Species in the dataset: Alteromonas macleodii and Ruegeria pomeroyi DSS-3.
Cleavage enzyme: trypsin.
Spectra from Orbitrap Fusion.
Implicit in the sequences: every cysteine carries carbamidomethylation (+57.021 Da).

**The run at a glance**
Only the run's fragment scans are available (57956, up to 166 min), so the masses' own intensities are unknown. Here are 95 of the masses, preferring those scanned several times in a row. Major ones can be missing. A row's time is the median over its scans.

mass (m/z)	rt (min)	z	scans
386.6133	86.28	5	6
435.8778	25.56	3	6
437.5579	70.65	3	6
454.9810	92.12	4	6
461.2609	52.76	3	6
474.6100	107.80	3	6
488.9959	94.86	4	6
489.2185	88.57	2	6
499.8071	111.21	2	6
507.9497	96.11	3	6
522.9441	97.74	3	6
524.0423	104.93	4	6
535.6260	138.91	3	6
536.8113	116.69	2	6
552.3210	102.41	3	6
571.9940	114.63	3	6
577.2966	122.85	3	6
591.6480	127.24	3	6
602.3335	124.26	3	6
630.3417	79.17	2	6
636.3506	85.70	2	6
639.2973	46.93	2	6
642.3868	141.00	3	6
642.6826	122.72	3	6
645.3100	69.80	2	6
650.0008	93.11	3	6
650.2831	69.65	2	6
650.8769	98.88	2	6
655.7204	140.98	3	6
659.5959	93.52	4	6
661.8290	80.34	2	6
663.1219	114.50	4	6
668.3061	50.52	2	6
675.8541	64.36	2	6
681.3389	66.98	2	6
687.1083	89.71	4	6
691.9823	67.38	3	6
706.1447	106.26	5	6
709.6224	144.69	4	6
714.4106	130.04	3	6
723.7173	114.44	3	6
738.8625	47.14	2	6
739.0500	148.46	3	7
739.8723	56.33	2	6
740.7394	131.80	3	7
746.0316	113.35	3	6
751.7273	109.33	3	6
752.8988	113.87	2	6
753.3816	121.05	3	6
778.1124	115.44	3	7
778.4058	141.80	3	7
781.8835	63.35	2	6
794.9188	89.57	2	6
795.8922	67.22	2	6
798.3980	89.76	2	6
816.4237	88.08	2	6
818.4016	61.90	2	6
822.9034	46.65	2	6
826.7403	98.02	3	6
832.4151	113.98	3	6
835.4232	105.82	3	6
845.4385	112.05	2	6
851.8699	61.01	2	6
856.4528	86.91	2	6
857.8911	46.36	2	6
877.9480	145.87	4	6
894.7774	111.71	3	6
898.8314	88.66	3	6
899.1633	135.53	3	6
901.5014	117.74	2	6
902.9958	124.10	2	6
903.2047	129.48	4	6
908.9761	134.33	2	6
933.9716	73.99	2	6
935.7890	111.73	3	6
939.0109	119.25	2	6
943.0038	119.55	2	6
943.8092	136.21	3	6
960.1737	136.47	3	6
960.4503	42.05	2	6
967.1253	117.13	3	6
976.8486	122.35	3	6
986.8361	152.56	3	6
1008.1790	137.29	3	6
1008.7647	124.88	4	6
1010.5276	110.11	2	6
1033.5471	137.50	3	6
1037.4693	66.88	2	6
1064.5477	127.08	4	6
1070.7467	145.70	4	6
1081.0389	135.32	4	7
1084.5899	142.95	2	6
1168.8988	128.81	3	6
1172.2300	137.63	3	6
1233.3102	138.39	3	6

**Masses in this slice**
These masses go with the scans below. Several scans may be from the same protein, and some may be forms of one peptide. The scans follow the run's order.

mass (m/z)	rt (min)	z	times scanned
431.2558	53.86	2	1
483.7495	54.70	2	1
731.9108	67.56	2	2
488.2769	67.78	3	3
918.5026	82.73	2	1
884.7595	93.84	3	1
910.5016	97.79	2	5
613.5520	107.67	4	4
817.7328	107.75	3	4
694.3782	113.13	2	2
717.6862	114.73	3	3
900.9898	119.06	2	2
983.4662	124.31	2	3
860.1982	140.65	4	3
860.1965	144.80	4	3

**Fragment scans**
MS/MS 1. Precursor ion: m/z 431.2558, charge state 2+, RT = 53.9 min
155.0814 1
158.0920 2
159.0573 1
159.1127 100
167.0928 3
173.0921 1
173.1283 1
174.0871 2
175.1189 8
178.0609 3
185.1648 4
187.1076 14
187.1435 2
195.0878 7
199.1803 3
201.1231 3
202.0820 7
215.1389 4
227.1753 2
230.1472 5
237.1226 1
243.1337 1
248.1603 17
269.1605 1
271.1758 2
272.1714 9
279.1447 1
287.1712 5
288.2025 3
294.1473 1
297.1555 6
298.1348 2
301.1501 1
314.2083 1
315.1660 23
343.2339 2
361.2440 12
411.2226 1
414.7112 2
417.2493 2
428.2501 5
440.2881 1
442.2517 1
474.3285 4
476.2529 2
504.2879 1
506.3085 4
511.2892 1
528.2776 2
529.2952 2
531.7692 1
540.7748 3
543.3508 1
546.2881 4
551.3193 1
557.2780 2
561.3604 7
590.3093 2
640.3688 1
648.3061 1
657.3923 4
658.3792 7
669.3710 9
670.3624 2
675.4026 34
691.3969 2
Best candidate: SVNSLLTK
Chance of being right: 0.99
Peak assignments: a(2) at 159.1127, y(6) at 675.4026, NSL internal at 315.1660, y(2) at 248.1603, b(2) at 187.1076, y(3) at 361.2440, y(6)-NH3 at 658.3792, NS internal at 202.0820, y(5) at 561.3604, NSL-H2O internal at 297.1555, y(2)-H2O at 230.1472, NSLL internal at 428.2501, y(4) at 474.3285, LT internal at 215.1389, y(6)-H2O at 657.3923, SL internal at 201.1231, LL-CO internal at 199.1803, LT-CO internal at 187.1435, LL internal at 227.1753, NS-CO internal at 174.0871, y(3)-H2O at 343.2339, SL-CO internal at 173.1283, SLL internal at 314.2083, y(5)-H2O at 543.3508, b(3) at 301.1501

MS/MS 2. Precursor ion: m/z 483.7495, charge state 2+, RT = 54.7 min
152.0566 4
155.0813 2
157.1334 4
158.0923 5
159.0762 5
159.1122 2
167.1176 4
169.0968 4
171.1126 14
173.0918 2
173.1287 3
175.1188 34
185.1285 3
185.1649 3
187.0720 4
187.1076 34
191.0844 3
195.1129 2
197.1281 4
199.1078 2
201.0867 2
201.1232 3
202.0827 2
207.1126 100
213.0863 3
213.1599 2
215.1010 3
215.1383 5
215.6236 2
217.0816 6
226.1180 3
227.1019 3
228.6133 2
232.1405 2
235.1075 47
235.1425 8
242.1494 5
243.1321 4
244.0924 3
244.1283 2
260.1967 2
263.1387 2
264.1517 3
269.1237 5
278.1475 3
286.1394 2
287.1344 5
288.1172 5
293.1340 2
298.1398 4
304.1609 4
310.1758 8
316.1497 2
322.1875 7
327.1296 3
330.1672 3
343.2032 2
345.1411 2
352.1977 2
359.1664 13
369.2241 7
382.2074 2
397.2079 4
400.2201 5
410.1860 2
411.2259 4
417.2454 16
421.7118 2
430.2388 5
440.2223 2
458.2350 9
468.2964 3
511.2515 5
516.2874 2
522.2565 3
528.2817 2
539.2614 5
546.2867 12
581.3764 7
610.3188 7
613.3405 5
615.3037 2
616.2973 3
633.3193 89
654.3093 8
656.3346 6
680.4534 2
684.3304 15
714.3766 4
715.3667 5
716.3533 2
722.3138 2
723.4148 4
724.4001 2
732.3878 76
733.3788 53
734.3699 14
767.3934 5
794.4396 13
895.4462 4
Best candidate: AYVSELER
Chance of being right: 0.99
Peak assignments: a(2) at 207.1126, y(5) at 633.3193, y(6) at 732.3878, b(2) at 235.1075, VS internal at 187.1076, y(1) at 175.1188, y(3) at 417.2454, y(4) at 546.2867, YV-CO internal at 235.1425, SE internal at 217.0816, y(2)-NH3 at 287.1344, y(3)-NH3 at 400.2201, y(6)-NH3 at 715.3667, y(1)-NH3 at 158.0923, EL-CO internal at 215.1383, EL internal at 243.1321, y(2) at 304.1609, y(6)-H2O at 714.3766, VSE-H2O internal at 298.1398, VS-H2O internal at 169.0968, y(7) at 895.4462, y(5)-NH3 at 616.2973, SEL internal at 330.1672, VSE internal at 316.1497, y(4)-H2O at 528.2817, VS-CO internal at 159.1122, y(5)-H2O at 615.3037, YV internal at 263.1387
Probable second peptide in the scan: SDRVPEIDQTYK, charge 3, m/z 484.24; its peaks: y(2) at 310.1758, b(3) at 359.1664, y(3) at 411.2259, b(4) at 458.2350, y(5) at 654.3093, b(6) at 684.3304, y(6) at 767.3934

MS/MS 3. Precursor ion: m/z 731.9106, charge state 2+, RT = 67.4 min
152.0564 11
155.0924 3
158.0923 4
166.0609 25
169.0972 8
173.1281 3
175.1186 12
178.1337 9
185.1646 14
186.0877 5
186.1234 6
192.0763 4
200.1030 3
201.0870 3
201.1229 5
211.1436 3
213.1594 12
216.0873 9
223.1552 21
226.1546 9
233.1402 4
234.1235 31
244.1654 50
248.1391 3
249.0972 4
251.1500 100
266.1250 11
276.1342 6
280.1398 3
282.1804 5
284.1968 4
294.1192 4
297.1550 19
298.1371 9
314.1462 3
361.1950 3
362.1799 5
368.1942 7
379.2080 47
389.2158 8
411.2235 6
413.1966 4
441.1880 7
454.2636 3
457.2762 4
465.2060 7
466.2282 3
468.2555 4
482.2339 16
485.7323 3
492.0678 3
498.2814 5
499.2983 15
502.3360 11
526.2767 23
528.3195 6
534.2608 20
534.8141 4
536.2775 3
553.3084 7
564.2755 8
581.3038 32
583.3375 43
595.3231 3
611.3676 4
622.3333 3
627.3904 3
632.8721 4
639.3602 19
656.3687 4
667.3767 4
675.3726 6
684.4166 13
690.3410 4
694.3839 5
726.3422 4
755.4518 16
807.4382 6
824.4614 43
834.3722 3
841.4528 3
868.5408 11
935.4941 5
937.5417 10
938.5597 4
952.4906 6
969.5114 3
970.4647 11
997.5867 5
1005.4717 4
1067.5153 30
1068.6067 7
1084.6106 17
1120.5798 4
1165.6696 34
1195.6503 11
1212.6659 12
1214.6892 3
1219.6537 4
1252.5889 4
Best candidate: LHQFLPAQANVPK
Chance of being right: 0.99
Peak assignments: b(2) at 251.1500, y(2) at 244.1654, b(3) at 379.2080, y(8) at 824.4614, PAQANV internal at 581.3038, b(4) at 526.2767, a(2) at 223.1552, PAQ internal at 297.1550, b(5) at 639.3602, y(10) at 1084.6106, PAQAN internal at 482.2339, y(11) at 1212.6659, y(11)-NH3 at 1195.6503, y(9) at 937.5417, y(2)-H2O at 226.1546, QFL internal at 389.2158, PAQA internal at 368.1942, y(12)²⁺ at 675.3726, y(5) at 528.3195, b(7) at 807.4382, a(4) at 498.2814, b(8) at 935.4941, b(3)-NH3 at 362.1799, LPA internal at 282.1804, b(2)-H2O at 233.1402, a(5) at 611.3676, y(4) at 457.2762, b(10) at 1120.5798, b(11) at 1219.6537, y(6) at 656.3687, b(8)²⁺ at 468.2555, QAN internal at 314.1462, b(5)-NH3 at 622.3333, b(3)-H2O at 361.1950

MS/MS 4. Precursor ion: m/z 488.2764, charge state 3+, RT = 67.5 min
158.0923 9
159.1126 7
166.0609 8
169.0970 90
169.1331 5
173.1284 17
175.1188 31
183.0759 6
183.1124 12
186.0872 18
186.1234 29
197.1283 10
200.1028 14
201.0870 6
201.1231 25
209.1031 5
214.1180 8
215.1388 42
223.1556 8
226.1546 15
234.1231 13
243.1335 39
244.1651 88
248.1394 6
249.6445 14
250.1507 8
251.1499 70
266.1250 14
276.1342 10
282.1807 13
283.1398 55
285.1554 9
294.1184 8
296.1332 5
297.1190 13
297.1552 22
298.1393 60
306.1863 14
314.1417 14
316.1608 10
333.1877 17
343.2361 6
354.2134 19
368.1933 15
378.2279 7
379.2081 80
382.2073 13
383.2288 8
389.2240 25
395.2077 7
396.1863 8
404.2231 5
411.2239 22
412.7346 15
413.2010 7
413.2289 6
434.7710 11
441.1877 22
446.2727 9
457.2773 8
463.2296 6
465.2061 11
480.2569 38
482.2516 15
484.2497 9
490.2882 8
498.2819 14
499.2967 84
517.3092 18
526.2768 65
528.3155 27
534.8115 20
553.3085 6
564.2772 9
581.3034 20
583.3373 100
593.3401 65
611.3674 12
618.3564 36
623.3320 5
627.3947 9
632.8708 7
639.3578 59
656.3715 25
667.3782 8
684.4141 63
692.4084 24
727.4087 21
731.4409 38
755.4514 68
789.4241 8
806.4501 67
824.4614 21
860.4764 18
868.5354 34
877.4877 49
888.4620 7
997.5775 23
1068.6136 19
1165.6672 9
Same neutral mass as scan 3, at another charge and at about the same time. Recurring here: scan 3's b(3), b(4), b(5), y(2), y(4), y(5), y(6) and y(8).
Best candidate: LHQFLPAQANVPK
Chance of being right: 0.99
Peak assignments: y(2) at 244.1651, b(3) at 379.2081, b(2) at 251.1499, b(4) at 526.2768, b(5) at 639.3578, y(5) at 528.3155, y(6) at 656.3715, PAQ internal at 297.1552, y(8) at 824.4614, y(7) at 727.4087, PAQANV internal at 581.3034, y(8)²⁺ at 412.7346, PAQA internal at 368.1933, y(2)-H2O at 226.1546, a(4) at 498.2819, LPA internal at 282.1807, a(5) at 611.3674, ANV internal at 285.1554, y(4) at 457.2773, a(2) at 223.1556, y(3) at 343.2361
Probable second peptide in the scan: PANVLFSAR, charge 2, m/z 487.77; its peaks: b(2) at 169.0970, y(1) at 175.1188, b(3) at 283.1398, y(3) at 333.1877, b(4) at 382.2073, y(4) at 480.2569, y(5) at 593.3401, y(6) at 692.4084, y(7) at 806.4501, y(8) at 877.4877

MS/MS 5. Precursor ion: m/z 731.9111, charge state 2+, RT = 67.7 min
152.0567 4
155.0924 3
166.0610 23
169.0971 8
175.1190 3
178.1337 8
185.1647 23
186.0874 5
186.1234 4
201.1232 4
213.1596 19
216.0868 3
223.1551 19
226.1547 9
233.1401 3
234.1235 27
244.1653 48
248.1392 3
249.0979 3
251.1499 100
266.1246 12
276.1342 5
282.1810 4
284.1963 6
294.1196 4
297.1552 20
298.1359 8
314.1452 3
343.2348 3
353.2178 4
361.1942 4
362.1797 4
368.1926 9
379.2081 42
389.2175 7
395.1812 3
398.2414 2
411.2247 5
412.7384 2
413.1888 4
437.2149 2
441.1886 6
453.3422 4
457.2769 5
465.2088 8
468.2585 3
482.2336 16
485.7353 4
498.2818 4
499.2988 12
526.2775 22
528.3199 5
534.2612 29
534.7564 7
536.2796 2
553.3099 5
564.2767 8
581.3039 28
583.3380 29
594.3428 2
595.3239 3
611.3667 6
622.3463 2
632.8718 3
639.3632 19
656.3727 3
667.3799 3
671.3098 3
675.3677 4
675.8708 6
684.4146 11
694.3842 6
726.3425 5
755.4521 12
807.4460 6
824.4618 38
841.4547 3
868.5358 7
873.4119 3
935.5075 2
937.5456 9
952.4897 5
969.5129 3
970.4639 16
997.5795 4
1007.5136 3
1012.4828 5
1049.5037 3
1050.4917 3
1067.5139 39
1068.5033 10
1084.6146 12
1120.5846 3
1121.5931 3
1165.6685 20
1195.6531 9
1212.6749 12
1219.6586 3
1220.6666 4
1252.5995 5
Same neutral mass as scan 4, in a different charge state and at about the same time. Recurring here: scan 4's b(4), b(5), y(2), y(3), y(4), y(6), y(8) and y(8)²⁺.
Best candidate: LHQFLPAQANVPK
Chance of being right: 0.99
Peak assignments: b(2) at 251.1499, y(2) at 244.1653, b(3) at 379.2081, y(8) at 824.4618, PAQANV internal at 581.3039, b(4) at 526.2775, PAQ internal at 297.1552, b(5) at 639.3632, a(2) at 223.1551, PAQAN internal at 482.2336, y(10) at 1084.6146, y(11) at 1212.6749, y(9) at 937.5456, y(2)-H2O at 226.1547, y(11)-NH3 at 1195.6531, PAQA internal at 368.1926, QFL internal at 389.2175, b(7) at 807.4460, y(12)²⁺ isotope at 675.8708, a(5) at 611.3667, y(4) at 457.2769, b(3)-NH3 at 362.1797, b(3)-H2O at 361.1942, y(12)²⁺ at 675.3677, b(11) isotope at 1220.6666, a(4) at 498.2818, LPA internal at 282.1810, b(10) isotope at 1121.5931, b(10) at 1120.5846, y(3) at 343.2348, b(2)-H2O at 233.1401, b(11) at 1219.6586, y(6) at 656.3727, b(8)²⁺ at 468.2585, QAN internal at 314.1452, y(8)²⁺ at 412.7384, b(8) at 935.5075

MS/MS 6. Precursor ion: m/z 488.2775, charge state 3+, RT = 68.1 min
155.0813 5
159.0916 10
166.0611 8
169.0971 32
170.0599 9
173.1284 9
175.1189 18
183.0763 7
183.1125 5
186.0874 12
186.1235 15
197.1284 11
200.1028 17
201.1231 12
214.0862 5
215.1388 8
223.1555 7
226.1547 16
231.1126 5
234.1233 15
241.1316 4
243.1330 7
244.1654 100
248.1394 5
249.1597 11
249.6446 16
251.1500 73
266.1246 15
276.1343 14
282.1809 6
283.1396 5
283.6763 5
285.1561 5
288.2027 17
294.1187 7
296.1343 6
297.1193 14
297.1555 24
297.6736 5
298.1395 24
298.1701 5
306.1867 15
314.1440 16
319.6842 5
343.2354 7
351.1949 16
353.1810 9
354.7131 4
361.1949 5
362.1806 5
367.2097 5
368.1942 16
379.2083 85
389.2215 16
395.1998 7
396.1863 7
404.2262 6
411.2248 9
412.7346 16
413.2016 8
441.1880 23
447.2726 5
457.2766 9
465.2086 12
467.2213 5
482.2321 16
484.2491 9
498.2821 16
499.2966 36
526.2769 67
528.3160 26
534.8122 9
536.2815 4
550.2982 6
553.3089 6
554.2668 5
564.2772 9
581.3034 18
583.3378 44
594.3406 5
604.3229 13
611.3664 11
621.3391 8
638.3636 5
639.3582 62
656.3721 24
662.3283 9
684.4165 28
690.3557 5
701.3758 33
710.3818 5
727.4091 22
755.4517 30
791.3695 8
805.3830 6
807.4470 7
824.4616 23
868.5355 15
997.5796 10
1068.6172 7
The same neutral mass as scan 5, in a different charge state and at about the same time. The peaks in common include scan 5's b(5), b(7), y(2), y(3), y(4), y(6), y(8) and y(8)²⁺.
Best candidate: LHQFLPAQANVPK
Chance of being right: 0.99
Peak assignments: y(2) at 244.1654, b(3) at 379.2083, b(2) at 251.1500, b(4) at 526.2769, b(5) at 639.3582, y(5) at 528.3160, y(6) at 656.3721, PAQ internal at 297.1555, y(8) at 824.4616, y(7) at 727.4091, PAQANV internal at 581.3034, PAQAN internal at 482.2321, QAN internal at 314.1440, y(8)²⁺ at 412.7346, PAQA internal at 368.1942, y(2)-H2O at 226.1547, a(4) at 498.2821, a(5) at 611.3664, y(4) at 457.2766, y(3) at 343.2354, a(2) at 223.1555, b(7) at 807.4470, LPA internal at 282.1809, b(7)²⁺ at 404.2262, b(3)-H2O at 361.1949, ANV internal at 285.1561, b(3)-NH3 at 362.1806, y(7)-NH3 at 710.3818

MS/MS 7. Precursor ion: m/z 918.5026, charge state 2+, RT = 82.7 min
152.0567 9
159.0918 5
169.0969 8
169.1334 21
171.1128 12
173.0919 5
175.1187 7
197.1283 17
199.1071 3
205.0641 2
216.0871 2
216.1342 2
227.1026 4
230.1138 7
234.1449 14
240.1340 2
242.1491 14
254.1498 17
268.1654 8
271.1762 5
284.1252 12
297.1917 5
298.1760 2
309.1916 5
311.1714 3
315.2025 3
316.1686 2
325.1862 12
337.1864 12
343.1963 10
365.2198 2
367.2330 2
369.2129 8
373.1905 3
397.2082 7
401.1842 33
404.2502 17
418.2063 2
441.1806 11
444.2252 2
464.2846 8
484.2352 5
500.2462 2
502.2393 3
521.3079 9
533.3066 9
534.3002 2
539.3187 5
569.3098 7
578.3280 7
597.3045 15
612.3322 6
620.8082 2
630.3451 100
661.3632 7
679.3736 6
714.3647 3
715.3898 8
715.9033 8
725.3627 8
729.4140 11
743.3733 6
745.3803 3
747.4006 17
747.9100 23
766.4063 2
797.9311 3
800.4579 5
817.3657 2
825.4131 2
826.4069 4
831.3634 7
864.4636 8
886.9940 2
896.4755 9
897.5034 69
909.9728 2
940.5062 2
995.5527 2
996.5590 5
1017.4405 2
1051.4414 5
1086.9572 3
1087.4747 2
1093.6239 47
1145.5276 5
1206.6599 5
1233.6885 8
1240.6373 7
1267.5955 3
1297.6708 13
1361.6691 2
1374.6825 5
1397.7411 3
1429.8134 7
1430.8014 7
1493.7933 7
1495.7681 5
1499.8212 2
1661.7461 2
Best candidate: LGATPVGM(+15.99)PVPAVPEGLSK
Chance of being right: 0.99
Peak assignments: y(6) at 630.3451, y(9) at 897.5034, y(11) at 1093.6239, PVGM(+15.99) internal at 401.1842, PV-CO internal at 169.1334, PV internal at 197.1283, y(4) at 404.2502, y(15)²⁺ at 747.4006, PVG internal at 254.1498, PVGM(+15.99)PV internal at 597.3045, y(2) at 234.1449, b(3) at 242.1491, y(13) at 1297.6708, b(4)-H2O at 325.1862, PEG internal at 284.1252, b(2) at 171.1128, y(7) at 729.4140, b(4) at 343.1963, b(6)-H2O at 521.3079, b(8)-H2O at 725.3627, y(13)-CH4SO at 1233.6885, PVPAV internal at 464.2846, VPA internal at 268.1654, PA internal at 169.0969, ATPV internal at 369.2129, AVPE internal at 397.2082, y(15) at 1493.7933, GAT internal at 230.1138, b(7)-H2O at 578.3280, b(8) at 743.3733, b(8)-CH4SO at 679.3736, y(6)-H2O at 612.3322, b(13) at 1206.6599, b(6) at 539.3187, y(10) at 996.5590, y(8) at 800.4579, AT internal at 173.0919, PE internal at 227.1026, TP internal at 199.1071, a(4) at 315.2025, y(16)²⁺ at 797.9311, y(2)-H2O at 216.1342, TPV internal at 298.1760, GM(+15.99) internal at 205.0641, PVPA internal at 365.2198, VPAV internal at 367.2330, prec-NH3²⁺ at 909.9728

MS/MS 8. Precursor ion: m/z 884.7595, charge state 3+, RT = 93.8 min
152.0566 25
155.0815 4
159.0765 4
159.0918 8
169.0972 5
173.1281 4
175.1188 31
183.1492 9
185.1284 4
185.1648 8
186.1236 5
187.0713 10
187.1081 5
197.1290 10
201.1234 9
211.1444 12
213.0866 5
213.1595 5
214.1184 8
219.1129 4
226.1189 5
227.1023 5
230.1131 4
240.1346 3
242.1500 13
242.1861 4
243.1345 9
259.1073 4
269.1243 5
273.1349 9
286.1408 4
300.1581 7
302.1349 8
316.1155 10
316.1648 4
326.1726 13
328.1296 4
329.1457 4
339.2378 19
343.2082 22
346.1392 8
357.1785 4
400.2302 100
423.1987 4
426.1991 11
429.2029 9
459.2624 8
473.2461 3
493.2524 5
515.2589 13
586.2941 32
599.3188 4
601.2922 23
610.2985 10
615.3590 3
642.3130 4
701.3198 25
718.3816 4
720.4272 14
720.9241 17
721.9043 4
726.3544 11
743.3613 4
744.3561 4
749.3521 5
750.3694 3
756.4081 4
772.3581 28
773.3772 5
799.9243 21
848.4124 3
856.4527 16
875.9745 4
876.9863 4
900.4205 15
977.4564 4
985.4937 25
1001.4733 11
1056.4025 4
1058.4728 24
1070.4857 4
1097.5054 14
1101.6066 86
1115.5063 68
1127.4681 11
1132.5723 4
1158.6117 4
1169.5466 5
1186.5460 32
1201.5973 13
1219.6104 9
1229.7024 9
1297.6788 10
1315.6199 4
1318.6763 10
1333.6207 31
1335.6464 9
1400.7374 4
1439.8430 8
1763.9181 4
Best candidate: AAVDKNSGLEFSVFAGGTQADADGPAR as its M+1 isotope
Chance of being right: 0.99
Peak assignments: y(4) at 400.2302, y(12) at 1115.5063, y(13) at 1186.5460, y(6) at 586.2941, y(1) at 175.1188, y(14) at 1333.6207, y(8) at 772.3581, y(7) at 701.3198, b(10) at 985.4937, y(11) at 1058.4728, b(12)-H2O²⁺ at 601.2922, y(3) at 343.2082, b(9) at 856.4527, y(9) at 900.4205, y(12)-H2O at 1097.5054, y(5) at 515.2589, b(12)-H2O at 1201.5973, b(3) at 242.1500, y(10) at 1001.4733, b(8)-NH3 at 726.3544, b(12)²⁺ at 610.2985, AD internal at 187.0713, b(13) at 1318.6763, LE internal at 243.1345, b(12) at 1219.6104, b(6)²⁺ at 300.1581, GPA internal at 226.1189, PA internal at 169.0972, SV internal at 187.1081, b(10)²⁺ at 493.2524, y(14)-H2O at 1315.6199, GT internal at 159.0765, AVD internal at 286.1408, GP internal at 155.0815, b(8) at 743.3613, b(6) at 599.3188, FA internal at 219.1129, b(11) at 1132.5723, b(4) at 357.1785, TQ internal at 230.1131

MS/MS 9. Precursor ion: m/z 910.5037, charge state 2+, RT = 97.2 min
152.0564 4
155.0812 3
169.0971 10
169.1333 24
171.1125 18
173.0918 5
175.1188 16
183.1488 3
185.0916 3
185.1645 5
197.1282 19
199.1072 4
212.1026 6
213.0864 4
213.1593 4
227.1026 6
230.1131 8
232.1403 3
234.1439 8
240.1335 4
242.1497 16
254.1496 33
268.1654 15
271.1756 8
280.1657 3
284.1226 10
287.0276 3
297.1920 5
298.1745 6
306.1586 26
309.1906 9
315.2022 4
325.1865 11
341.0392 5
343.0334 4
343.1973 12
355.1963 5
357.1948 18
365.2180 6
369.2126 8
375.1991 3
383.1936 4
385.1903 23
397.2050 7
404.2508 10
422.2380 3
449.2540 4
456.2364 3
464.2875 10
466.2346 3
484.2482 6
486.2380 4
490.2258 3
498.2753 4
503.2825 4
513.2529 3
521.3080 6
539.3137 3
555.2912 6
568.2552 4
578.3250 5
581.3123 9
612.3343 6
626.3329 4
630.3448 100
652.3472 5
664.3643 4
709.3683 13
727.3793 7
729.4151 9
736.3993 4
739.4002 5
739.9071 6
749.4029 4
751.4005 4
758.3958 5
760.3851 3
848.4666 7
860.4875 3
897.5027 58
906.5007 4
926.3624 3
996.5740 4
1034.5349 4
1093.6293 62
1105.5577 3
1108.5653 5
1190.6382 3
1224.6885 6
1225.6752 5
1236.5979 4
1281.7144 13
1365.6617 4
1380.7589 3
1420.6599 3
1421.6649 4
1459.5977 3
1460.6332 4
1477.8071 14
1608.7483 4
Compared with scan 7, the neutral mass is about 16.00 Da lighter. Recurring here: scan 7's b(6), y(2), y(4), y(6), y(7), y(9), y(10) and y(11). Moved by the same mass, divided by the ion's charge: scan 7's b(8) to 727.3793, y(15) to 1477.8071, y(15)²⁺ to 739.4002.
Best candidate: LGATPVGMPVPAVPEGLSK
Chance of being right: 0.99
Peak assignments: y(6) at 630.3448, y(11) at 1093.6293, y(9) at 897.5027, PVG internal at 254.1496, PV-CO internal at 169.1333, PVGM internal at 385.1903, PV internal at 197.1282, b(2) at 171.1125, b(3) at 242.1497, VPA internal at 268.1654, y(15) at 1477.8071, b(8)-H2O at 709.3683, b(4) at 343.1973, b(4)-H2O at 325.1865, PVPAV internal at 464.2875, PA internal at 169.0971, PEG internal at 284.1226, y(4) at 404.2508, y(7) at 729.4151, PVGMPV internal at 581.3123, GAT internal at 230.1131, ATPV internal at 369.2126, y(2) at 234.1439, b(8) at 727.3793, AVPE internal at 397.2050, PE internal at 227.1026, y(15)²⁺ isotope at 739.9071, b(6)-H2O at 521.3080, PVPA internal at 365.2180, GAT-H2O internal at 212.1026, y(6)-H2O at 612.3343, TPV internal at 298.1745, TPVG internal at 355.1963, y(15)²⁺ at 739.4002, b(7)-H2O at 578.3250, AT internal at 173.0918, VPEG internal at 383.1936, TP internal at 199.1072, a(4) at 315.2022, y(9)²⁺ at 449.2540, y(10) at 996.5740, b(5)-H2O at 422.2380, b(6) at 539.3137, TPV-H2O internal at 280.1657, y(14) at 1380.7589, AT-H2O internal at 155.0812

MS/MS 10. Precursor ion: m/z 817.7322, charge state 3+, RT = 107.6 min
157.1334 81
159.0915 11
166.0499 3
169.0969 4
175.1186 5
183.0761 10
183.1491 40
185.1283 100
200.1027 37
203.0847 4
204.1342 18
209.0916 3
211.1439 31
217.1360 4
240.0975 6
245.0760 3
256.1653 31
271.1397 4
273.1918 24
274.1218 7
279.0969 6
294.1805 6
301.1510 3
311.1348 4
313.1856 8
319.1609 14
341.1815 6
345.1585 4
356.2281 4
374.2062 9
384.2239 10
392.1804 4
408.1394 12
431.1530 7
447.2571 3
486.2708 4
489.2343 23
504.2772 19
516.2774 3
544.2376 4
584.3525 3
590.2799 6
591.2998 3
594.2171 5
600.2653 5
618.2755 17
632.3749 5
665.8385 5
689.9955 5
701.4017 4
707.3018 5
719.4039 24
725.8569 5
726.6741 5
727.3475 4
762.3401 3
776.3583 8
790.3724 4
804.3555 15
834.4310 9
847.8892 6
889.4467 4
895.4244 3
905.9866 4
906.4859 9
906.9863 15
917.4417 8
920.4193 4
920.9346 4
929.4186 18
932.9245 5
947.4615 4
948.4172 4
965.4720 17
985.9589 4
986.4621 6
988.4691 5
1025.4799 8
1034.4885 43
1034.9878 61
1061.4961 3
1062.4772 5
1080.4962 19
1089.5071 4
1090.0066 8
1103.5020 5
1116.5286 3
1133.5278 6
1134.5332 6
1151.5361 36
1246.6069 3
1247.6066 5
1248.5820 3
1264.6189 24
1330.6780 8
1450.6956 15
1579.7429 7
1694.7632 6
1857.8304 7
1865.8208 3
Best candidate: ALAQPIYDEWLADMDSKGKDGK
Chance of being right: 0.99
Peak assignments: b(2) at 185.1283, a(2) at 157.1334, y(18)²⁺ isotope at 1034.9878, y(18)²⁺ at 1034.4885, PI-CO internal at 183.1491, AQ internal at 200.1027, y(11) at 1151.5361, b(3) at 256.1653, PI internal at 211.1439, y(12) at 1264.6189, y(7) at 719.4039, PIYD internal at 489.2343, y(5) at 504.2772, y(10) at 1080.4962, y(2) at 204.1342, y(16)²⁺ at 929.4186, PIYDE internal at 618.2755, y(9) at 965.4720, PIYDEW internal at 804.3555, y(13) at 1450.6956, y(3) at 319.1609, YDE internal at 408.1394, imm(W) at 159.0915, b(4) at 384.2239, PIY internal at 374.2062, y(8) at 834.4310, y(18)-H2O²⁺ at 1025.4799, y(19)-NH3²⁺ at 1090.0066, LAQ internal at 313.1856, y(16) at 1857.8304, y(14) at 1579.7429, DEW internal at 431.1530, YD internal at 279.0969, y(15)²⁺ at 847.8892, y(17)²⁺ isotope at 986.4621, y(15) at 1694.7632, y(11)-H2O isotope at 1134.5332, y(11)-H2O at 1133.5278, y(6) at 632.3749, y(13)²⁺ at 725.8569, YDEW internal at 594.2171, y(14)²⁺ at 790.3724, y(9)-H2O at 947.4615, y(19)-H2O²⁺ at 1089.5071, y(16)-H2O²⁺ at 920.4193, y(17)²⁺ at 985.9589, IYD internal at 392.1804, a(4) at 356.2281, y(5)-H2O at 486.2708, DEWL internal at 544.2376, y(4) at 447.2571, DE internal at 245.0760, y(12)-H2O at 1246.6069, y(3)-H2O at 301.1510

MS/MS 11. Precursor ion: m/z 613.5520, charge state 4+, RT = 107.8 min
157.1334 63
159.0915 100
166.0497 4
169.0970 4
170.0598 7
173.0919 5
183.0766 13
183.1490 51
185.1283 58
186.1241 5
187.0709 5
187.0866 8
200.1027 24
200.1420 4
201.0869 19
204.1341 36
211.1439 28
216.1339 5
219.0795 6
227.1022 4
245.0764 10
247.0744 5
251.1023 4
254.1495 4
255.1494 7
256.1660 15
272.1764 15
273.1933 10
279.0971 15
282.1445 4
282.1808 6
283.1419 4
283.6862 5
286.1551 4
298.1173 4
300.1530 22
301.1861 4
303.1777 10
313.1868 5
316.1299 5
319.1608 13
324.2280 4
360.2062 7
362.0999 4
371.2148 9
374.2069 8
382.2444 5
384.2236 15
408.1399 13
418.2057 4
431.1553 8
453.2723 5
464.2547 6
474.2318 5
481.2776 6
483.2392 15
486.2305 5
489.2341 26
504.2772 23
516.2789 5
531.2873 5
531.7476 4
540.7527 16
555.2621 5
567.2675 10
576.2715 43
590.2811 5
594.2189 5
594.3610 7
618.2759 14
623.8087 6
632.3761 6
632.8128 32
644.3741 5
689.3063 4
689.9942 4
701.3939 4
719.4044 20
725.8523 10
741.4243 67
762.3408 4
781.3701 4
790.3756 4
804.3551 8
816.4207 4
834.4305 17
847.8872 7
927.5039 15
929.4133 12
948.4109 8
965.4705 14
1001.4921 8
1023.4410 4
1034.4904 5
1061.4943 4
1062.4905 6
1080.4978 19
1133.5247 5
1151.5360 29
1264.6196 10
Same neutral mass as scan 10, at another charge and at about the same time. Shared peaks include scan 10's y(10), y(11), y(12), y(13)²⁺, y(14)²⁺, y(15)²⁺, y(16)²⁺ and y(18)²⁺.
Best candidate: ALAQPIYDEWLADMDSKGKDGK
Chance of being right: 0.99
Peak assignments: imm(W) at 159.0915, a(2) at 157.1334, b(2) at 185.1283, PI-CO internal at 183.1490, y(11)²⁺ at 576.2715, y(2) at 204.1341, y(12)²⁺ at 632.8128, y(11) at 1151.5360, PI internal at 211.1439, PIYD internal at 489.2341, AQ internal at 200.1027, y(5) at 504.2772, y(7) at 719.4044, y(10) at 1080.4978, y(8) at 834.4305, y(10)²⁺ at 540.7527, b(4) at 384.2236, b(3) at 256.1660, YD internal at 279.0971, y(9)²⁺ at 483.2392, PIYDE internal at 618.2759, y(9) at 965.4705, YDE internal at 408.1399, y(3) at 319.1608, y(16)²⁺ at 929.4133, y(11)-H2O²⁺ at 567.2675, y(12) at 1264.6196, DE internal at 245.0764, y(13)²⁺ at 725.8523, b(9) at 1001.4921, PIYDEW internal at 804.3551, DEW internal at 431.1553, PIY internal at 374.2069, b(6) at 594.3610, y(15)²⁺ at 847.8872, y(7)²⁺ at 360.2062, y(6) at 632.3761, b(5) at 481.2776, DM-CO internal at 219.0795, y(10)-H2O at 1062.4905, b(5)-NH3 at 464.2547, y(12)-H2O²⁺ at 623.8087, DM internal at 247.0744, SK internal at 216.1339, y(18)²⁺ at 1034.4904, y(11)-H2O at 1133.5247, AD internal at 187.0709, LAQ internal at 313.1868, EW internal at 316.1299, YDEW internal at 594.2189, y(2)-H2O at 186.1241, y(9)-H2O²⁺ at 474.2318, YD-CO internal at 251.1023, y(14)²⁺ at 790.3756, y(10)-H2O²⁺ at 531.7476, y(18)³⁺ at 689.9942, DMD internal at 362.0999, EW-H2O internal at 298.1173, y(8)-H2O at 816.4207, y(14)-H2O²⁺ at 781.3701, y(7)-H2O at 701.3939
Probable second peptide in the scan: EAVWPLLDAGR, charge 2, m/z 613.83; its peaks: b(2) at 201.0869, b(3) at 300.1530, y(3) at 303.1777, y(4) at 418.2057, b(4) at 486.2305, y(5) at 531.2873, y(6) at 644.3741, y(7) at 741.4243, y(8) at 927.5039

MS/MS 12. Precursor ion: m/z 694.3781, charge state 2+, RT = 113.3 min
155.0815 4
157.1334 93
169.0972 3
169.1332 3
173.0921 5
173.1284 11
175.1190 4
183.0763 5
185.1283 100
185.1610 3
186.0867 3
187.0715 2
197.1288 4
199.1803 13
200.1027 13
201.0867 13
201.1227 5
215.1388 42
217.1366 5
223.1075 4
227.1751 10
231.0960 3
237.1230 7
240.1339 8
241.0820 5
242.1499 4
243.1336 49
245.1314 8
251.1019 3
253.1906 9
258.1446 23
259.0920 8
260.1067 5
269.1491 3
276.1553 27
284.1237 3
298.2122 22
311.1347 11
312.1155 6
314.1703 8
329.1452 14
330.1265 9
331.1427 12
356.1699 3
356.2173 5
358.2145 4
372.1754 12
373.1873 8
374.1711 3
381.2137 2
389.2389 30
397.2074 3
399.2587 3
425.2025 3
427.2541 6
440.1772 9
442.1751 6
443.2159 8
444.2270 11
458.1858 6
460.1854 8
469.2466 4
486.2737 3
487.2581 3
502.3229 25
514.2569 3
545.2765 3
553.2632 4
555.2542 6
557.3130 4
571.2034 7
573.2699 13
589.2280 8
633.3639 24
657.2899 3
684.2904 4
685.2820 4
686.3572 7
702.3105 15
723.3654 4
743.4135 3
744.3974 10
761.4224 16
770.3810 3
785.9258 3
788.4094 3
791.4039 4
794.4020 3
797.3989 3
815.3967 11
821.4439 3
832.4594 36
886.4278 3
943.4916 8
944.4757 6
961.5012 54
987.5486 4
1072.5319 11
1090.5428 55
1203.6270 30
Best candidate: ALLEEAQMLIEK
Chance of being right: 0.99
Peak assignments: b(2) at 185.1283, a(2) at 157.1334, y(9) at 1090.5428, y(8) at 961.5012, LE internal at 243.1336, LE-CO internal at 215.1388, y(7) at 832.4594, y(3) at 389.2389, y(10) at 1203.6270, y(2) at 276.1553, y(4) at 502.3229, y(5) at 633.3639, y(2)-H2O at 258.1446, b(3) at 298.2122, y(6) at 761.4224, EAQ internal at 329.1452, AQ internal at 200.1027, LL-CO internal at 199.1803, EA internal at 201.0867, AQM internal at 331.1427, LEE internal at 372.1754, EAQ-H2O internal at 311.1347, y(9)-H2O at 1072.5319, AQML internal at 444.2270, y(6)-NH3 at 744.3974, LL internal at 227.1751, EEA internal at 330.1265, QML internal at 373.1873, LEEA internal at 443.2159, ML internal at 245.1314, EAQM internal at 460.1854, EE internal at 259.0920, y(8)-H2O at 943.4916, b(4) at 427.2541, EEAQ internal at 458.1858, y(8)-NH3 at 944.4757, EA-CO internal at 173.0921, LLE internal at 356.2173, QM internal at 260.1067, EA-H2O internal at 183.0763, ML-CO internal at 217.1366, EE-H2O internal at 241.0820, MLI internal at 358.2145, MLIE internal at 487.2581, y(6)-H2O at 743.4135, a(4) at 399.2587, EE-CO internal at 231.0960, QMLI internal at 486.2737, b(8) at 886.4278, y(6)²⁺ at 381.2137

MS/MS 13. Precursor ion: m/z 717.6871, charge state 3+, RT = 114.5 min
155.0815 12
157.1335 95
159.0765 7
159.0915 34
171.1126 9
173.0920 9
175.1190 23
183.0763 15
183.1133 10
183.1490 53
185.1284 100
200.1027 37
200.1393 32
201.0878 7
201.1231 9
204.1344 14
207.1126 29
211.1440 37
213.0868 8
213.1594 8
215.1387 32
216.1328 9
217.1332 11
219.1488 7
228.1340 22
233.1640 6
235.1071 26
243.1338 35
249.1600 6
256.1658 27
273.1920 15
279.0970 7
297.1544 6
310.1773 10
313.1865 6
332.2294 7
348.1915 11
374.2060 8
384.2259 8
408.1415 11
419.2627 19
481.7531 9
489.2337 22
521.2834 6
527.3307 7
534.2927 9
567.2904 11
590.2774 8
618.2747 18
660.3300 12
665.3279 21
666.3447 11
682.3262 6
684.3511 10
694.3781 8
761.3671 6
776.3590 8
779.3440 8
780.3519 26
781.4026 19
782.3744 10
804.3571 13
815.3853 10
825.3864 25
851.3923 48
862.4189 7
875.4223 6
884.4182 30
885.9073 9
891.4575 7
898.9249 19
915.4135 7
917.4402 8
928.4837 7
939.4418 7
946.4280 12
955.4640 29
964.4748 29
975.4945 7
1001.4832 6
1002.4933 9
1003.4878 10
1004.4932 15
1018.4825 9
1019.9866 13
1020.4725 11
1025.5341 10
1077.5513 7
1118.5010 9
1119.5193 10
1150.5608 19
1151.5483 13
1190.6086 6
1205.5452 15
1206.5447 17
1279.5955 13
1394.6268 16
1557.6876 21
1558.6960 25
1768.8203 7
Against scan 10, this peptide measures about 300.14 Da lighter. The peaks in common include scan 10's b(2), b(3), b(4) and y(2). Moved by the same mass: scan 10's y(7) to 419.2627 (y(4) here), y(8) to 534.2927 (y(5) here), y(9) to 665.3279 (y(6) here), y(10) to 780.3519 (y(7) here), y(11) to 851.3923 (y(8) here).
Best candidate: ALAQPIYDEWLADMDSKGK
Chance of being right: 0.99
Peak assignments: b(2) at 185.1284, a(2) at 157.1335, y(8) at 851.3923, imm(W) at 159.0915, y(15)²⁺ at 884.4182, y(9) at 964.4748, b(3) at 256.1658, y(7) at 780.3519, y(13) isotope at 1558.6960, PIYD internal at 489.2337, y(13) at 1557.6876, y(6) at 665.3279, y(10) at 1150.5608, y(4) at 419.2627, PIYDE internal at 618.2747, y(12) at 1394.6268, y(2) at 204.1344, PIYDEW internal at 804.3571, y(11) at 1279.5955, YDE internal at 408.1415, y(5) at 534.2927, PIY internal at 374.2060, y(13)²⁺ at 779.3440, b(4) at 384.2259, y(16)-H2O²⁺ at 939.4418, y(3) at 332.2294, b(9) at 1001.4832, LAQ internal at 313.1865, y(15)-H2O²⁺ at 875.4223, AQP internal at 297.1544

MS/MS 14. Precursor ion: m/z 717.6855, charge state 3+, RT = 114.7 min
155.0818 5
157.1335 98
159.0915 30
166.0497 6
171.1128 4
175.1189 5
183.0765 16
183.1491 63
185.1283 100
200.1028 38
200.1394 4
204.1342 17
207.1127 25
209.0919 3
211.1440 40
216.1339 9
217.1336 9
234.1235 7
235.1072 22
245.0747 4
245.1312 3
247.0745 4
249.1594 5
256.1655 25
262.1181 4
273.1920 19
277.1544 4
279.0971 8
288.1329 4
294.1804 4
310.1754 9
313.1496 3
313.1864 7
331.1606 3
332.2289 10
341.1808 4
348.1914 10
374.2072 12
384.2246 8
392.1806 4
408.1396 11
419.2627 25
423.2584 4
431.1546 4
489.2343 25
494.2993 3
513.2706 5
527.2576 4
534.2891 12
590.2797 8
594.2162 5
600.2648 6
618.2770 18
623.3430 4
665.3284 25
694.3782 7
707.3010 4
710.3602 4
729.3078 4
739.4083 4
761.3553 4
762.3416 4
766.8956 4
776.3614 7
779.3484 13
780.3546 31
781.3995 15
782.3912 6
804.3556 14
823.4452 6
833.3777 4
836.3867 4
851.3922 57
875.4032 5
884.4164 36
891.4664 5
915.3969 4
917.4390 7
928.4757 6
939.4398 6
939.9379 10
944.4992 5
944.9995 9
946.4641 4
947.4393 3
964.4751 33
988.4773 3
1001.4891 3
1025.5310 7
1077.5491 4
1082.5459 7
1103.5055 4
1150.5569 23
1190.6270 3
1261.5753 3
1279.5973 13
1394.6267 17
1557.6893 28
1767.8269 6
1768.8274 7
The same precursor as scan 13 and at about the same time. Shared peaks include that scan's y(8), y(9), y(10), y(11), y(12), y(13), y(13)²⁺ and y(15)²⁺.
Best candidate: ALAQPIYDEWLADMDSKGK
Chance of being right: 0.99
Peak assignments: b(2) at 185.1283, a(2) at 157.1335, PI-CO internal at 183.1491, y(8) at 851.3922, PI internal at 211.1440, AQ internal at 200.1028, y(15)²⁺ at 884.4164, y(9) at 964.4751, y(7) at 780.3546, imm(W) at 159.0915, y(13) at 1557.6893, b(3) at 256.1655, PIYD internal at 489.2343, y(4) at 419.2627, y(6) at 665.3284, y(10) at 1150.5569, PIYDE internal at 618.2770, y(12) at 1394.6267, y(2) at 204.1342, PIYDEW internal at 804.3556, y(13)²⁺ at 779.3484, y(11) at 1279.5973, y(5) at 534.2891, PIY internal at 374.2072, YDE internal at 408.1396, y(16)-NH3²⁺ at 939.9379, y(3) at 332.2289, SK internal at 216.1339, YD internal at 279.0971, b(4) at 384.2246, LAQ internal at 313.1864, y(15) isotope at 1768.8274, y(16)-H2O²⁺ at 939.4398, y(15) at 1767.8269, y(15)-H2O²⁺ at 875.4032, YDEW internal at 594.2162, IY-CO internal at 249.1594, DE internal at 245.0747, IY internal at 277.1544, DEW internal at 431.1546, b(7)-H2O at 739.4083, y(7)-H2O at 762.3416, y(8)-H2O at 833.3777, IYD internal at 392.1806, DM internal at 247.0745, y(9)-H2O at 946.4641, DSK internal at 331.1606, DSK-H2O internal at 313.1496, b(9) at 1001.4891

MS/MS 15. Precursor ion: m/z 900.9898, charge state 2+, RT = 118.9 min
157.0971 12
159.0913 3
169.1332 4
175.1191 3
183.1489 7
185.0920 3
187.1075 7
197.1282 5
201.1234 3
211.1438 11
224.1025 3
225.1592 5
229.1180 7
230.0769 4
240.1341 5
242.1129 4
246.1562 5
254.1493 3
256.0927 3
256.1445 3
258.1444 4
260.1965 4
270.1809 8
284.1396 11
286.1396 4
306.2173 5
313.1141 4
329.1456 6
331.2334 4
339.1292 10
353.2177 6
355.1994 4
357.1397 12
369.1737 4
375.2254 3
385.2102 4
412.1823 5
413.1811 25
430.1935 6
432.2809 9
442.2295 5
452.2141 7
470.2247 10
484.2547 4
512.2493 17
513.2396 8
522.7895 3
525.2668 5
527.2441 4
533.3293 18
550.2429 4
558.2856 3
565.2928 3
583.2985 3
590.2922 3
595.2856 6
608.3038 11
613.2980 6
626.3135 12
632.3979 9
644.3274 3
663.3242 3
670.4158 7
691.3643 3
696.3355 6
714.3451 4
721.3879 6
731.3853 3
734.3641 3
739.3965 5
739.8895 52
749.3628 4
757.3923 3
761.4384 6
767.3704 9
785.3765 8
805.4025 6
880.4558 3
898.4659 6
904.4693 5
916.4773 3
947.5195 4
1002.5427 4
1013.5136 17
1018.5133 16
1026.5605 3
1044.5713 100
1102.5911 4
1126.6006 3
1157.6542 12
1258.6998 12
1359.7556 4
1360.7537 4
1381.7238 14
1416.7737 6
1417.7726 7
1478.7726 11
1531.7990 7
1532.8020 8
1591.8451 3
Best candidate: GVIDGTTIPWEVTTALK
Chance of being right: 0.99
Peak assignments: y(9) at 1044.5713, PWE internal at 413.1811, y(5) at 533.3293, PWEV internal at 512.2493, b(7)-H2O at 626.3135, b(2) at 157.0971, y(10) at 1157.6542, y(11) at 1258.6998, y(4) at 432.2809, y(6) at 632.3979, b(3) at 270.1809, y(14) isotope at 1532.8020, y(14) at 1531.7990, y(13) isotope at 1417.7726, y(13) at 1416.7737, PWEVT internal at 613.2980, y(7) at 761.4384, b(8)-H2O at 739.3965, b(5) at 442.2295, b(6)-H2O at 525.2668, b(4) at 385.2102, y(2) at 260.1965, y(12) isotope at 1360.7537, y(12) at 1359.7556, PWEVTT internal at 714.3451, y(3) at 331.2334, IDG internal at 286.1396, y(8) at 947.5195, y(9)²⁺ at 522.7895, y(9)-H2O at 1026.5605, b(7) at 644.3274, y(14)-H2O²⁺ at 757.3923, imm(W) at 159.0913
Probable second peptide in the scan: LPLPPGTLPGLWNAEAR, charge 2, m/z 901.50; its peaks: y(1) at 175.1191, b(2) at 211.1438, y(2) at 246.1562, y(9) at 1013.5136, y(10) at 1126.6006, y(13) at 1381.7238, y(14) at 1478.7726

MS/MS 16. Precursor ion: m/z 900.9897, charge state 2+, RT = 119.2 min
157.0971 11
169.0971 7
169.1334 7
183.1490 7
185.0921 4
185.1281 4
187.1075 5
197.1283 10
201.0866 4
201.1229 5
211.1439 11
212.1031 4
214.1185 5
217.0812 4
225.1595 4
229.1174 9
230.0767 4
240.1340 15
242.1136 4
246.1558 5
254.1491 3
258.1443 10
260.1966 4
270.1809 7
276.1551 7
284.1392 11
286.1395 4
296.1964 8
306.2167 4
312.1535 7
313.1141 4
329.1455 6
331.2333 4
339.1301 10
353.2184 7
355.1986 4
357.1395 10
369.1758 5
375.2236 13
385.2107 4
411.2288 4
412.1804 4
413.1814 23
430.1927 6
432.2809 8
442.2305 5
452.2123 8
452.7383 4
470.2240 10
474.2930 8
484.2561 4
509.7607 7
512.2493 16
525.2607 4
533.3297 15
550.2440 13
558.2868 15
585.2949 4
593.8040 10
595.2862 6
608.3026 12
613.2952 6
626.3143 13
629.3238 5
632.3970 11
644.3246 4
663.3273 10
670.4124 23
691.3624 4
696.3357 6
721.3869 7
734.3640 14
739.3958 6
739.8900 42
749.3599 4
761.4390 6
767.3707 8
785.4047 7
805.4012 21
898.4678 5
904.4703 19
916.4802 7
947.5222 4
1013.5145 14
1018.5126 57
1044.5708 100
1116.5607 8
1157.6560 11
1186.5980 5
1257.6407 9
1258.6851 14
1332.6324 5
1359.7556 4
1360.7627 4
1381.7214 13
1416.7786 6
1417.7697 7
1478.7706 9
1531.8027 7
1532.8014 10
Same precursor as scan 15 and at about the same time. Shared peaks include scan 15's y(6), y(7), y(8), y(9), y(10), y(12), y(13) and y(14).
Best candidate: GVIDGTTIPWEVTTALK
Chance of being right: 0.99
Peak assignments: y(9) at 1044.5708, PWE internal at 413.1814, PWEV internal at 512.2493, y(5) at 533.3297, b(7)-H2O at 626.3143, b(2) at 157.0971, y(10) at 1157.6560, y(6) at 632.3970, y(14) isotope at 1532.8014, y(4) at 432.2809, y(14) at 1531.8027, b(3) at 270.1809, y(13) isotope at 1417.7697, PWEVT internal at 613.2952, b(8)-H2O at 739.3958, y(7) at 761.4390, y(13) at 1416.7786, b(5) at 442.2305, b(4) at 385.2107, IDG internal at 286.1395, y(12) isotope at 1360.7627, y(2) at 260.1966, y(12) at 1359.7556, y(8) at 947.5222, b(6)-H2O at 525.2607, y(3) at 331.2333, b(7) at 644.3246

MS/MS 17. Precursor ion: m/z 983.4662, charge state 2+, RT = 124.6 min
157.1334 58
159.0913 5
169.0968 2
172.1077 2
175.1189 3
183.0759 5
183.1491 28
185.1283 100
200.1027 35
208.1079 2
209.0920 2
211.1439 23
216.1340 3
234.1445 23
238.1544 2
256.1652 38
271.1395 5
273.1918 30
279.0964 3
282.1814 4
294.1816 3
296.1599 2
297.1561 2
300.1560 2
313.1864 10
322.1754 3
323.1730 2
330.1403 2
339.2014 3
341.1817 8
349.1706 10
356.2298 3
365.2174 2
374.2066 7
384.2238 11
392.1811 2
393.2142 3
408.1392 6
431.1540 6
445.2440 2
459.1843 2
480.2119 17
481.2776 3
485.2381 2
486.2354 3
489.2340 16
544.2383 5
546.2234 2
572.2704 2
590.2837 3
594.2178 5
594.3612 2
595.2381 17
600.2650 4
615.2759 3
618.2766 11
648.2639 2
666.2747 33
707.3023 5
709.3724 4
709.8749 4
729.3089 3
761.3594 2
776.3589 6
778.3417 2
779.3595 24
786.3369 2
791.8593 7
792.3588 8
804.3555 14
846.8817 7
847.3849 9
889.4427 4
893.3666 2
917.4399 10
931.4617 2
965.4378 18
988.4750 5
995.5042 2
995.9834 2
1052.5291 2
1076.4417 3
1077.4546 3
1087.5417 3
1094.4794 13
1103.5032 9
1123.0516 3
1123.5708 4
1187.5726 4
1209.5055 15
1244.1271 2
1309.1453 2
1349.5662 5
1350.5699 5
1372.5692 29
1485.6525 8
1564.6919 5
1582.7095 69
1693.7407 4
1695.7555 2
Relative to scan 14, the neutral mass is about 185.12 Da lighter. Shared peaks include scan 14's b(2), b(3) and b(4). Shifted by that mass: that scan's y(4) to 234.1445 (y(2) here), y(5) to 349.1706 (y(3) here), y(6) to 480.2119 (y(4) here), y(7) to 595.2381 (y(5) here), y(8) to 666.2747 (y(6) here).
Best candidate: ALAQPIYDEWLADMDSK
Chance of being right: 0.99
Peak assignments: b(2) at 185.1283, y(13) at 1582.7095, a(2) at 157.1334, b(3) at 256.1652, AQ internal at 200.1027, y(6) at 666.2747, y(11) at 1372.5692, PI-CO internal at 183.1491, y(7) at 779.3595, y(2) at 234.1445, PI internal at 211.1439, y(8) at 965.4378, y(5) at 595.2381, y(4) at 480.2119, PIYD internal at 489.2340, y(10) at 1209.5055, PIYDEW internal at 804.3555, y(9) at 1094.4794, PIYDE internal at 618.2766, b(4) at 384.2238, LAQ internal at 313.1864, y(3) at 349.1706, y(14)-H2O²⁺ isotope at 847.3849, y(13)²⁺ isotope at 792.3588, y(12) at 1485.6525, PIY internal at 374.2066, y(14)-H2O²⁺ at 846.8817, y(13)²⁺ at 791.8593, YDE internal at 408.1392, DEW internal at 431.1540, DEWL internal at 544.2383, imm(W) at 159.0913, y(13)-H2O at 1564.6919, YDEW internal at 594.2178, b(10) at 1187.5726, y(14)-NH3 at 1693.7407, a(4) at 356.2298, y(2)-H2O at 216.1340, YD internal at 279.0964, QPI internal at 339.2014, b(5) at 481.2776, WLAD internal at 486.2354, y(9)-NH3 at 1077.4546, IYD internal at 392.1811, AQP internal at 297.1561, AQ-CO internal at 172.1077, b(3)-H2O at 238.1544, y(6)-H2O at 648.2639, LAD internal at 300.1560, b(6) at 594.3612

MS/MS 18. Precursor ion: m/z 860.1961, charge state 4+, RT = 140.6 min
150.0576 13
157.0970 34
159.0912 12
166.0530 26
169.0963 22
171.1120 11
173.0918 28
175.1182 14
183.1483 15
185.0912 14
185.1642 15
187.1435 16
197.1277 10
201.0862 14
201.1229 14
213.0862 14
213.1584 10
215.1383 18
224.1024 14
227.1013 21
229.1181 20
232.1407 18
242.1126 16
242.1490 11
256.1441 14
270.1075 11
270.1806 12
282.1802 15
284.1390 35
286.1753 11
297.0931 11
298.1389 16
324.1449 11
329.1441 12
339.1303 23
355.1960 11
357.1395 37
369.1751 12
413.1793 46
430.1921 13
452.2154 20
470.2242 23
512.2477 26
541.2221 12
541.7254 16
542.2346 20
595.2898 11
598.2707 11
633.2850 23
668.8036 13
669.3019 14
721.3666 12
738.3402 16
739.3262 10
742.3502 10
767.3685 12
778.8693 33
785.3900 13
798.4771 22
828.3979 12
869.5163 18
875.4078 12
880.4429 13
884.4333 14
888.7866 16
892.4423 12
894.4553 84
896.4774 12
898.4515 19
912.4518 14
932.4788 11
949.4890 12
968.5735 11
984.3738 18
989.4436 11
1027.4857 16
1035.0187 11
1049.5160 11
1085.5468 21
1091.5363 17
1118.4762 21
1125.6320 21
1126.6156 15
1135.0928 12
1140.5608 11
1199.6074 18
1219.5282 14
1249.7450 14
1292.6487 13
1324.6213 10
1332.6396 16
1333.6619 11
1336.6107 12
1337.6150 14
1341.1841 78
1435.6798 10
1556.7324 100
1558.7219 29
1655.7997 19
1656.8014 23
Against scan 15, the neutral mass is about 1636.79 Da heavier. Shared peaks include scan 15's b(2) and b(3). Shifted by that mass, divided by the ion's charge: scan 15's y(9)²⁺ to 1341.1841 (y(23)²⁺ here).
Best candidate: GVIDGTTIPWEVTTALKVPELVENHTEFEGR
Chance of being right: 0.99
Peak assignments: y(13) at 1556.7324, y(23)³⁺ at 894.4553, y(23)²⁺ at 1341.1841, PWE internal at 413.1793, b(2) at 157.0970, y(13)²⁺ at 778.8693, PWEV internal at 512.2477, y(14) isotope at 1656.8014, y(19)²⁺ at 1085.5468, y(9) at 1118.4762, y(14) at 1655.7997, y(21)²⁺ at 1199.6074, y(2) at 232.1407, y(6) at 738.3402, y(1) at 175.1182, y(22)²⁺ at 1292.6487, y(14)²⁺ at 828.3979, imm(W) at 159.0912, y(7) at 875.4078, y(15)²⁺ at 892.4423, y(20)²⁺ at 1135.0928, b(3) at 270.1806, y(18)²⁺ at 1035.0187, y(8) at 989.4436, TAL internal at 286.1753

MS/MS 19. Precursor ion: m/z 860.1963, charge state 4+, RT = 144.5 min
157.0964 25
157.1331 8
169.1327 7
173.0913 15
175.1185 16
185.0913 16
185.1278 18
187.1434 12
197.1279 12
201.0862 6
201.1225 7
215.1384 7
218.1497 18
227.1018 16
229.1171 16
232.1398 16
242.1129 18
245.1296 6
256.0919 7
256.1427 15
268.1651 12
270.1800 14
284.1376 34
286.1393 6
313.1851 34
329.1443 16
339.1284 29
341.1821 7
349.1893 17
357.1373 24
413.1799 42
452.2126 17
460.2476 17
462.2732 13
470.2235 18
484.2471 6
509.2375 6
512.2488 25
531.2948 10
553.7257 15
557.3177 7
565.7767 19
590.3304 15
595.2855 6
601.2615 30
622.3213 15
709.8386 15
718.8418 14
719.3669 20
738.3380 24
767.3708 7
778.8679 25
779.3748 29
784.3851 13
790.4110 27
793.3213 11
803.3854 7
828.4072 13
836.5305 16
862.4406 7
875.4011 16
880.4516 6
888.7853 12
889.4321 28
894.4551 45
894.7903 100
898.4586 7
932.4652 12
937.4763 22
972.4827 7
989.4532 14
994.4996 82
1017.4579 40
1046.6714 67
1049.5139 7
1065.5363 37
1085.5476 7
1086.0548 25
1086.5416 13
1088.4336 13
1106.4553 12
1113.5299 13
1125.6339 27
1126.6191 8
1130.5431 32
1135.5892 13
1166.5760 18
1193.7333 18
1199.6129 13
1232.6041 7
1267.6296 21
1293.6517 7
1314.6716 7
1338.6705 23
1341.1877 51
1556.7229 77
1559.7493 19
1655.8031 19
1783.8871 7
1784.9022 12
Same precursor as scan 18, but 4 min later. Recurring here: scan 18's y(13), y(13)²⁺, y(14), y(14)²⁺, y(19)²⁺, y(21)²⁺, y(23)²⁺ and y(23)³⁺.
Best candidate: GVIDGTTIPWEVTTALKVPELVENHTEFEGR
Chance of being right: 0.90
Peak assignments: y(23)³⁺ isotope at 894.7903, y(13) at 1556.7229, y(23)²⁺ at 1341.1877, y(23)³⁺ at 894.4551, y(13)²⁺ isotope at 779.3748, b(2) at 157.0964, y(13)²⁺ at 778.8679, y(6) at 738.3380, y(14) at 1655.8031, y(2) at 232.1398, y(7) at 875.4011, y(1) at 175.1185, b(3) at 270.1800, y(8) at 989.4532, y(21)²⁺ at 1199.6129, y(14)²⁺ at 828.4072, y(15) isotope at 1784.9022, y(19)²⁺ at 1085.5476, y(15) at 1783.8871

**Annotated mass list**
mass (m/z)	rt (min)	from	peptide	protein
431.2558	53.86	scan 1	SVNSLLTK	TRAP dicarboxylate transporter, DctP subunit (Q5LM71)
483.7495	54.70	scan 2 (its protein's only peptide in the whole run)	AYVSELER	Heme chaperone HemW (Q5LWF8) (rests on one peptide)
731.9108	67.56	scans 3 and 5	LHQFLPAQANVPK	TRAP dicarboxylate transporter, DctP subunit (Q5LM71)
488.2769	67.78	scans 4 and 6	LHQFLPAQANVPK	TRAP dicarboxylate transporter, DctP subunit (Q5LM71)
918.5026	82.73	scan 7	LGATPVGM(+15.99)PVPAVPEGLSK	TRAP dicarboxylate transporter, DctP subunit (Q5LM71)
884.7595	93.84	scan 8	AAVDKNSGLEFSVFAGGTQADADGPAR as its M+1 isotope	TRAP dicarboxylate transporter, DctP subunit (Q5LM71)
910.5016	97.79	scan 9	LGATPVGMPVPAVPEGLSK	TRAP dicarboxylate transporter, DctP subunit (Q5LM71)
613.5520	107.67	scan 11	ALAQPIYDEWLADMDSKGKDGK	TRAP dicarboxylate transporter, DctP subunit (Q5LM71)
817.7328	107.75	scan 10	ALAQPIYDEWLADMDSKGKDGK	TRAP dicarboxylate transporter, DctP subunit (Q5LM71)
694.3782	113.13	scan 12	ALLEEAQMLIEK	TRAP dicarboxylate transporter, DctP subunit (Q5LM71)
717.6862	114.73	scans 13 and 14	ALAQPIYDEWLADMDSKGK	TRAP dicarboxylate transporter, DctP subunit (Q5LM71)
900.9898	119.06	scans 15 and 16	GVIDGTTIPWEVTTALK	TRAP dicarboxylate transporter, DctP subunit (Q5LM71)
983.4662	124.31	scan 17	ALAQPIYDEWLADMDSK	TRAP dicarboxylate transporter, DctP subunit (Q5LM71)
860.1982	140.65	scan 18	GVIDGTTIPWEVTTALKVPELVENHTEFEGR	TRAP dicarboxylate transporter, DctP subunit (Q5LM71)
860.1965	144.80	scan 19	GVIDGTTIPWEVTTALKVPELVENHTEFEGR	TRAP dicarboxylate transporter, DctP subunit (Q5LM71)

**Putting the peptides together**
- Scans 1, 3, 4, 5, 6, 7, 8, 9, 10, 11, 12, 13, 14, 15, 16, 17, 18 and 19: 10 peptides of TRAP dicarboxylate transporter, DctP subunit (SPO3693, Q5LM71). These scans cover residues 51-63, 195-252, 277-303 and 326-359 of its 366 residues.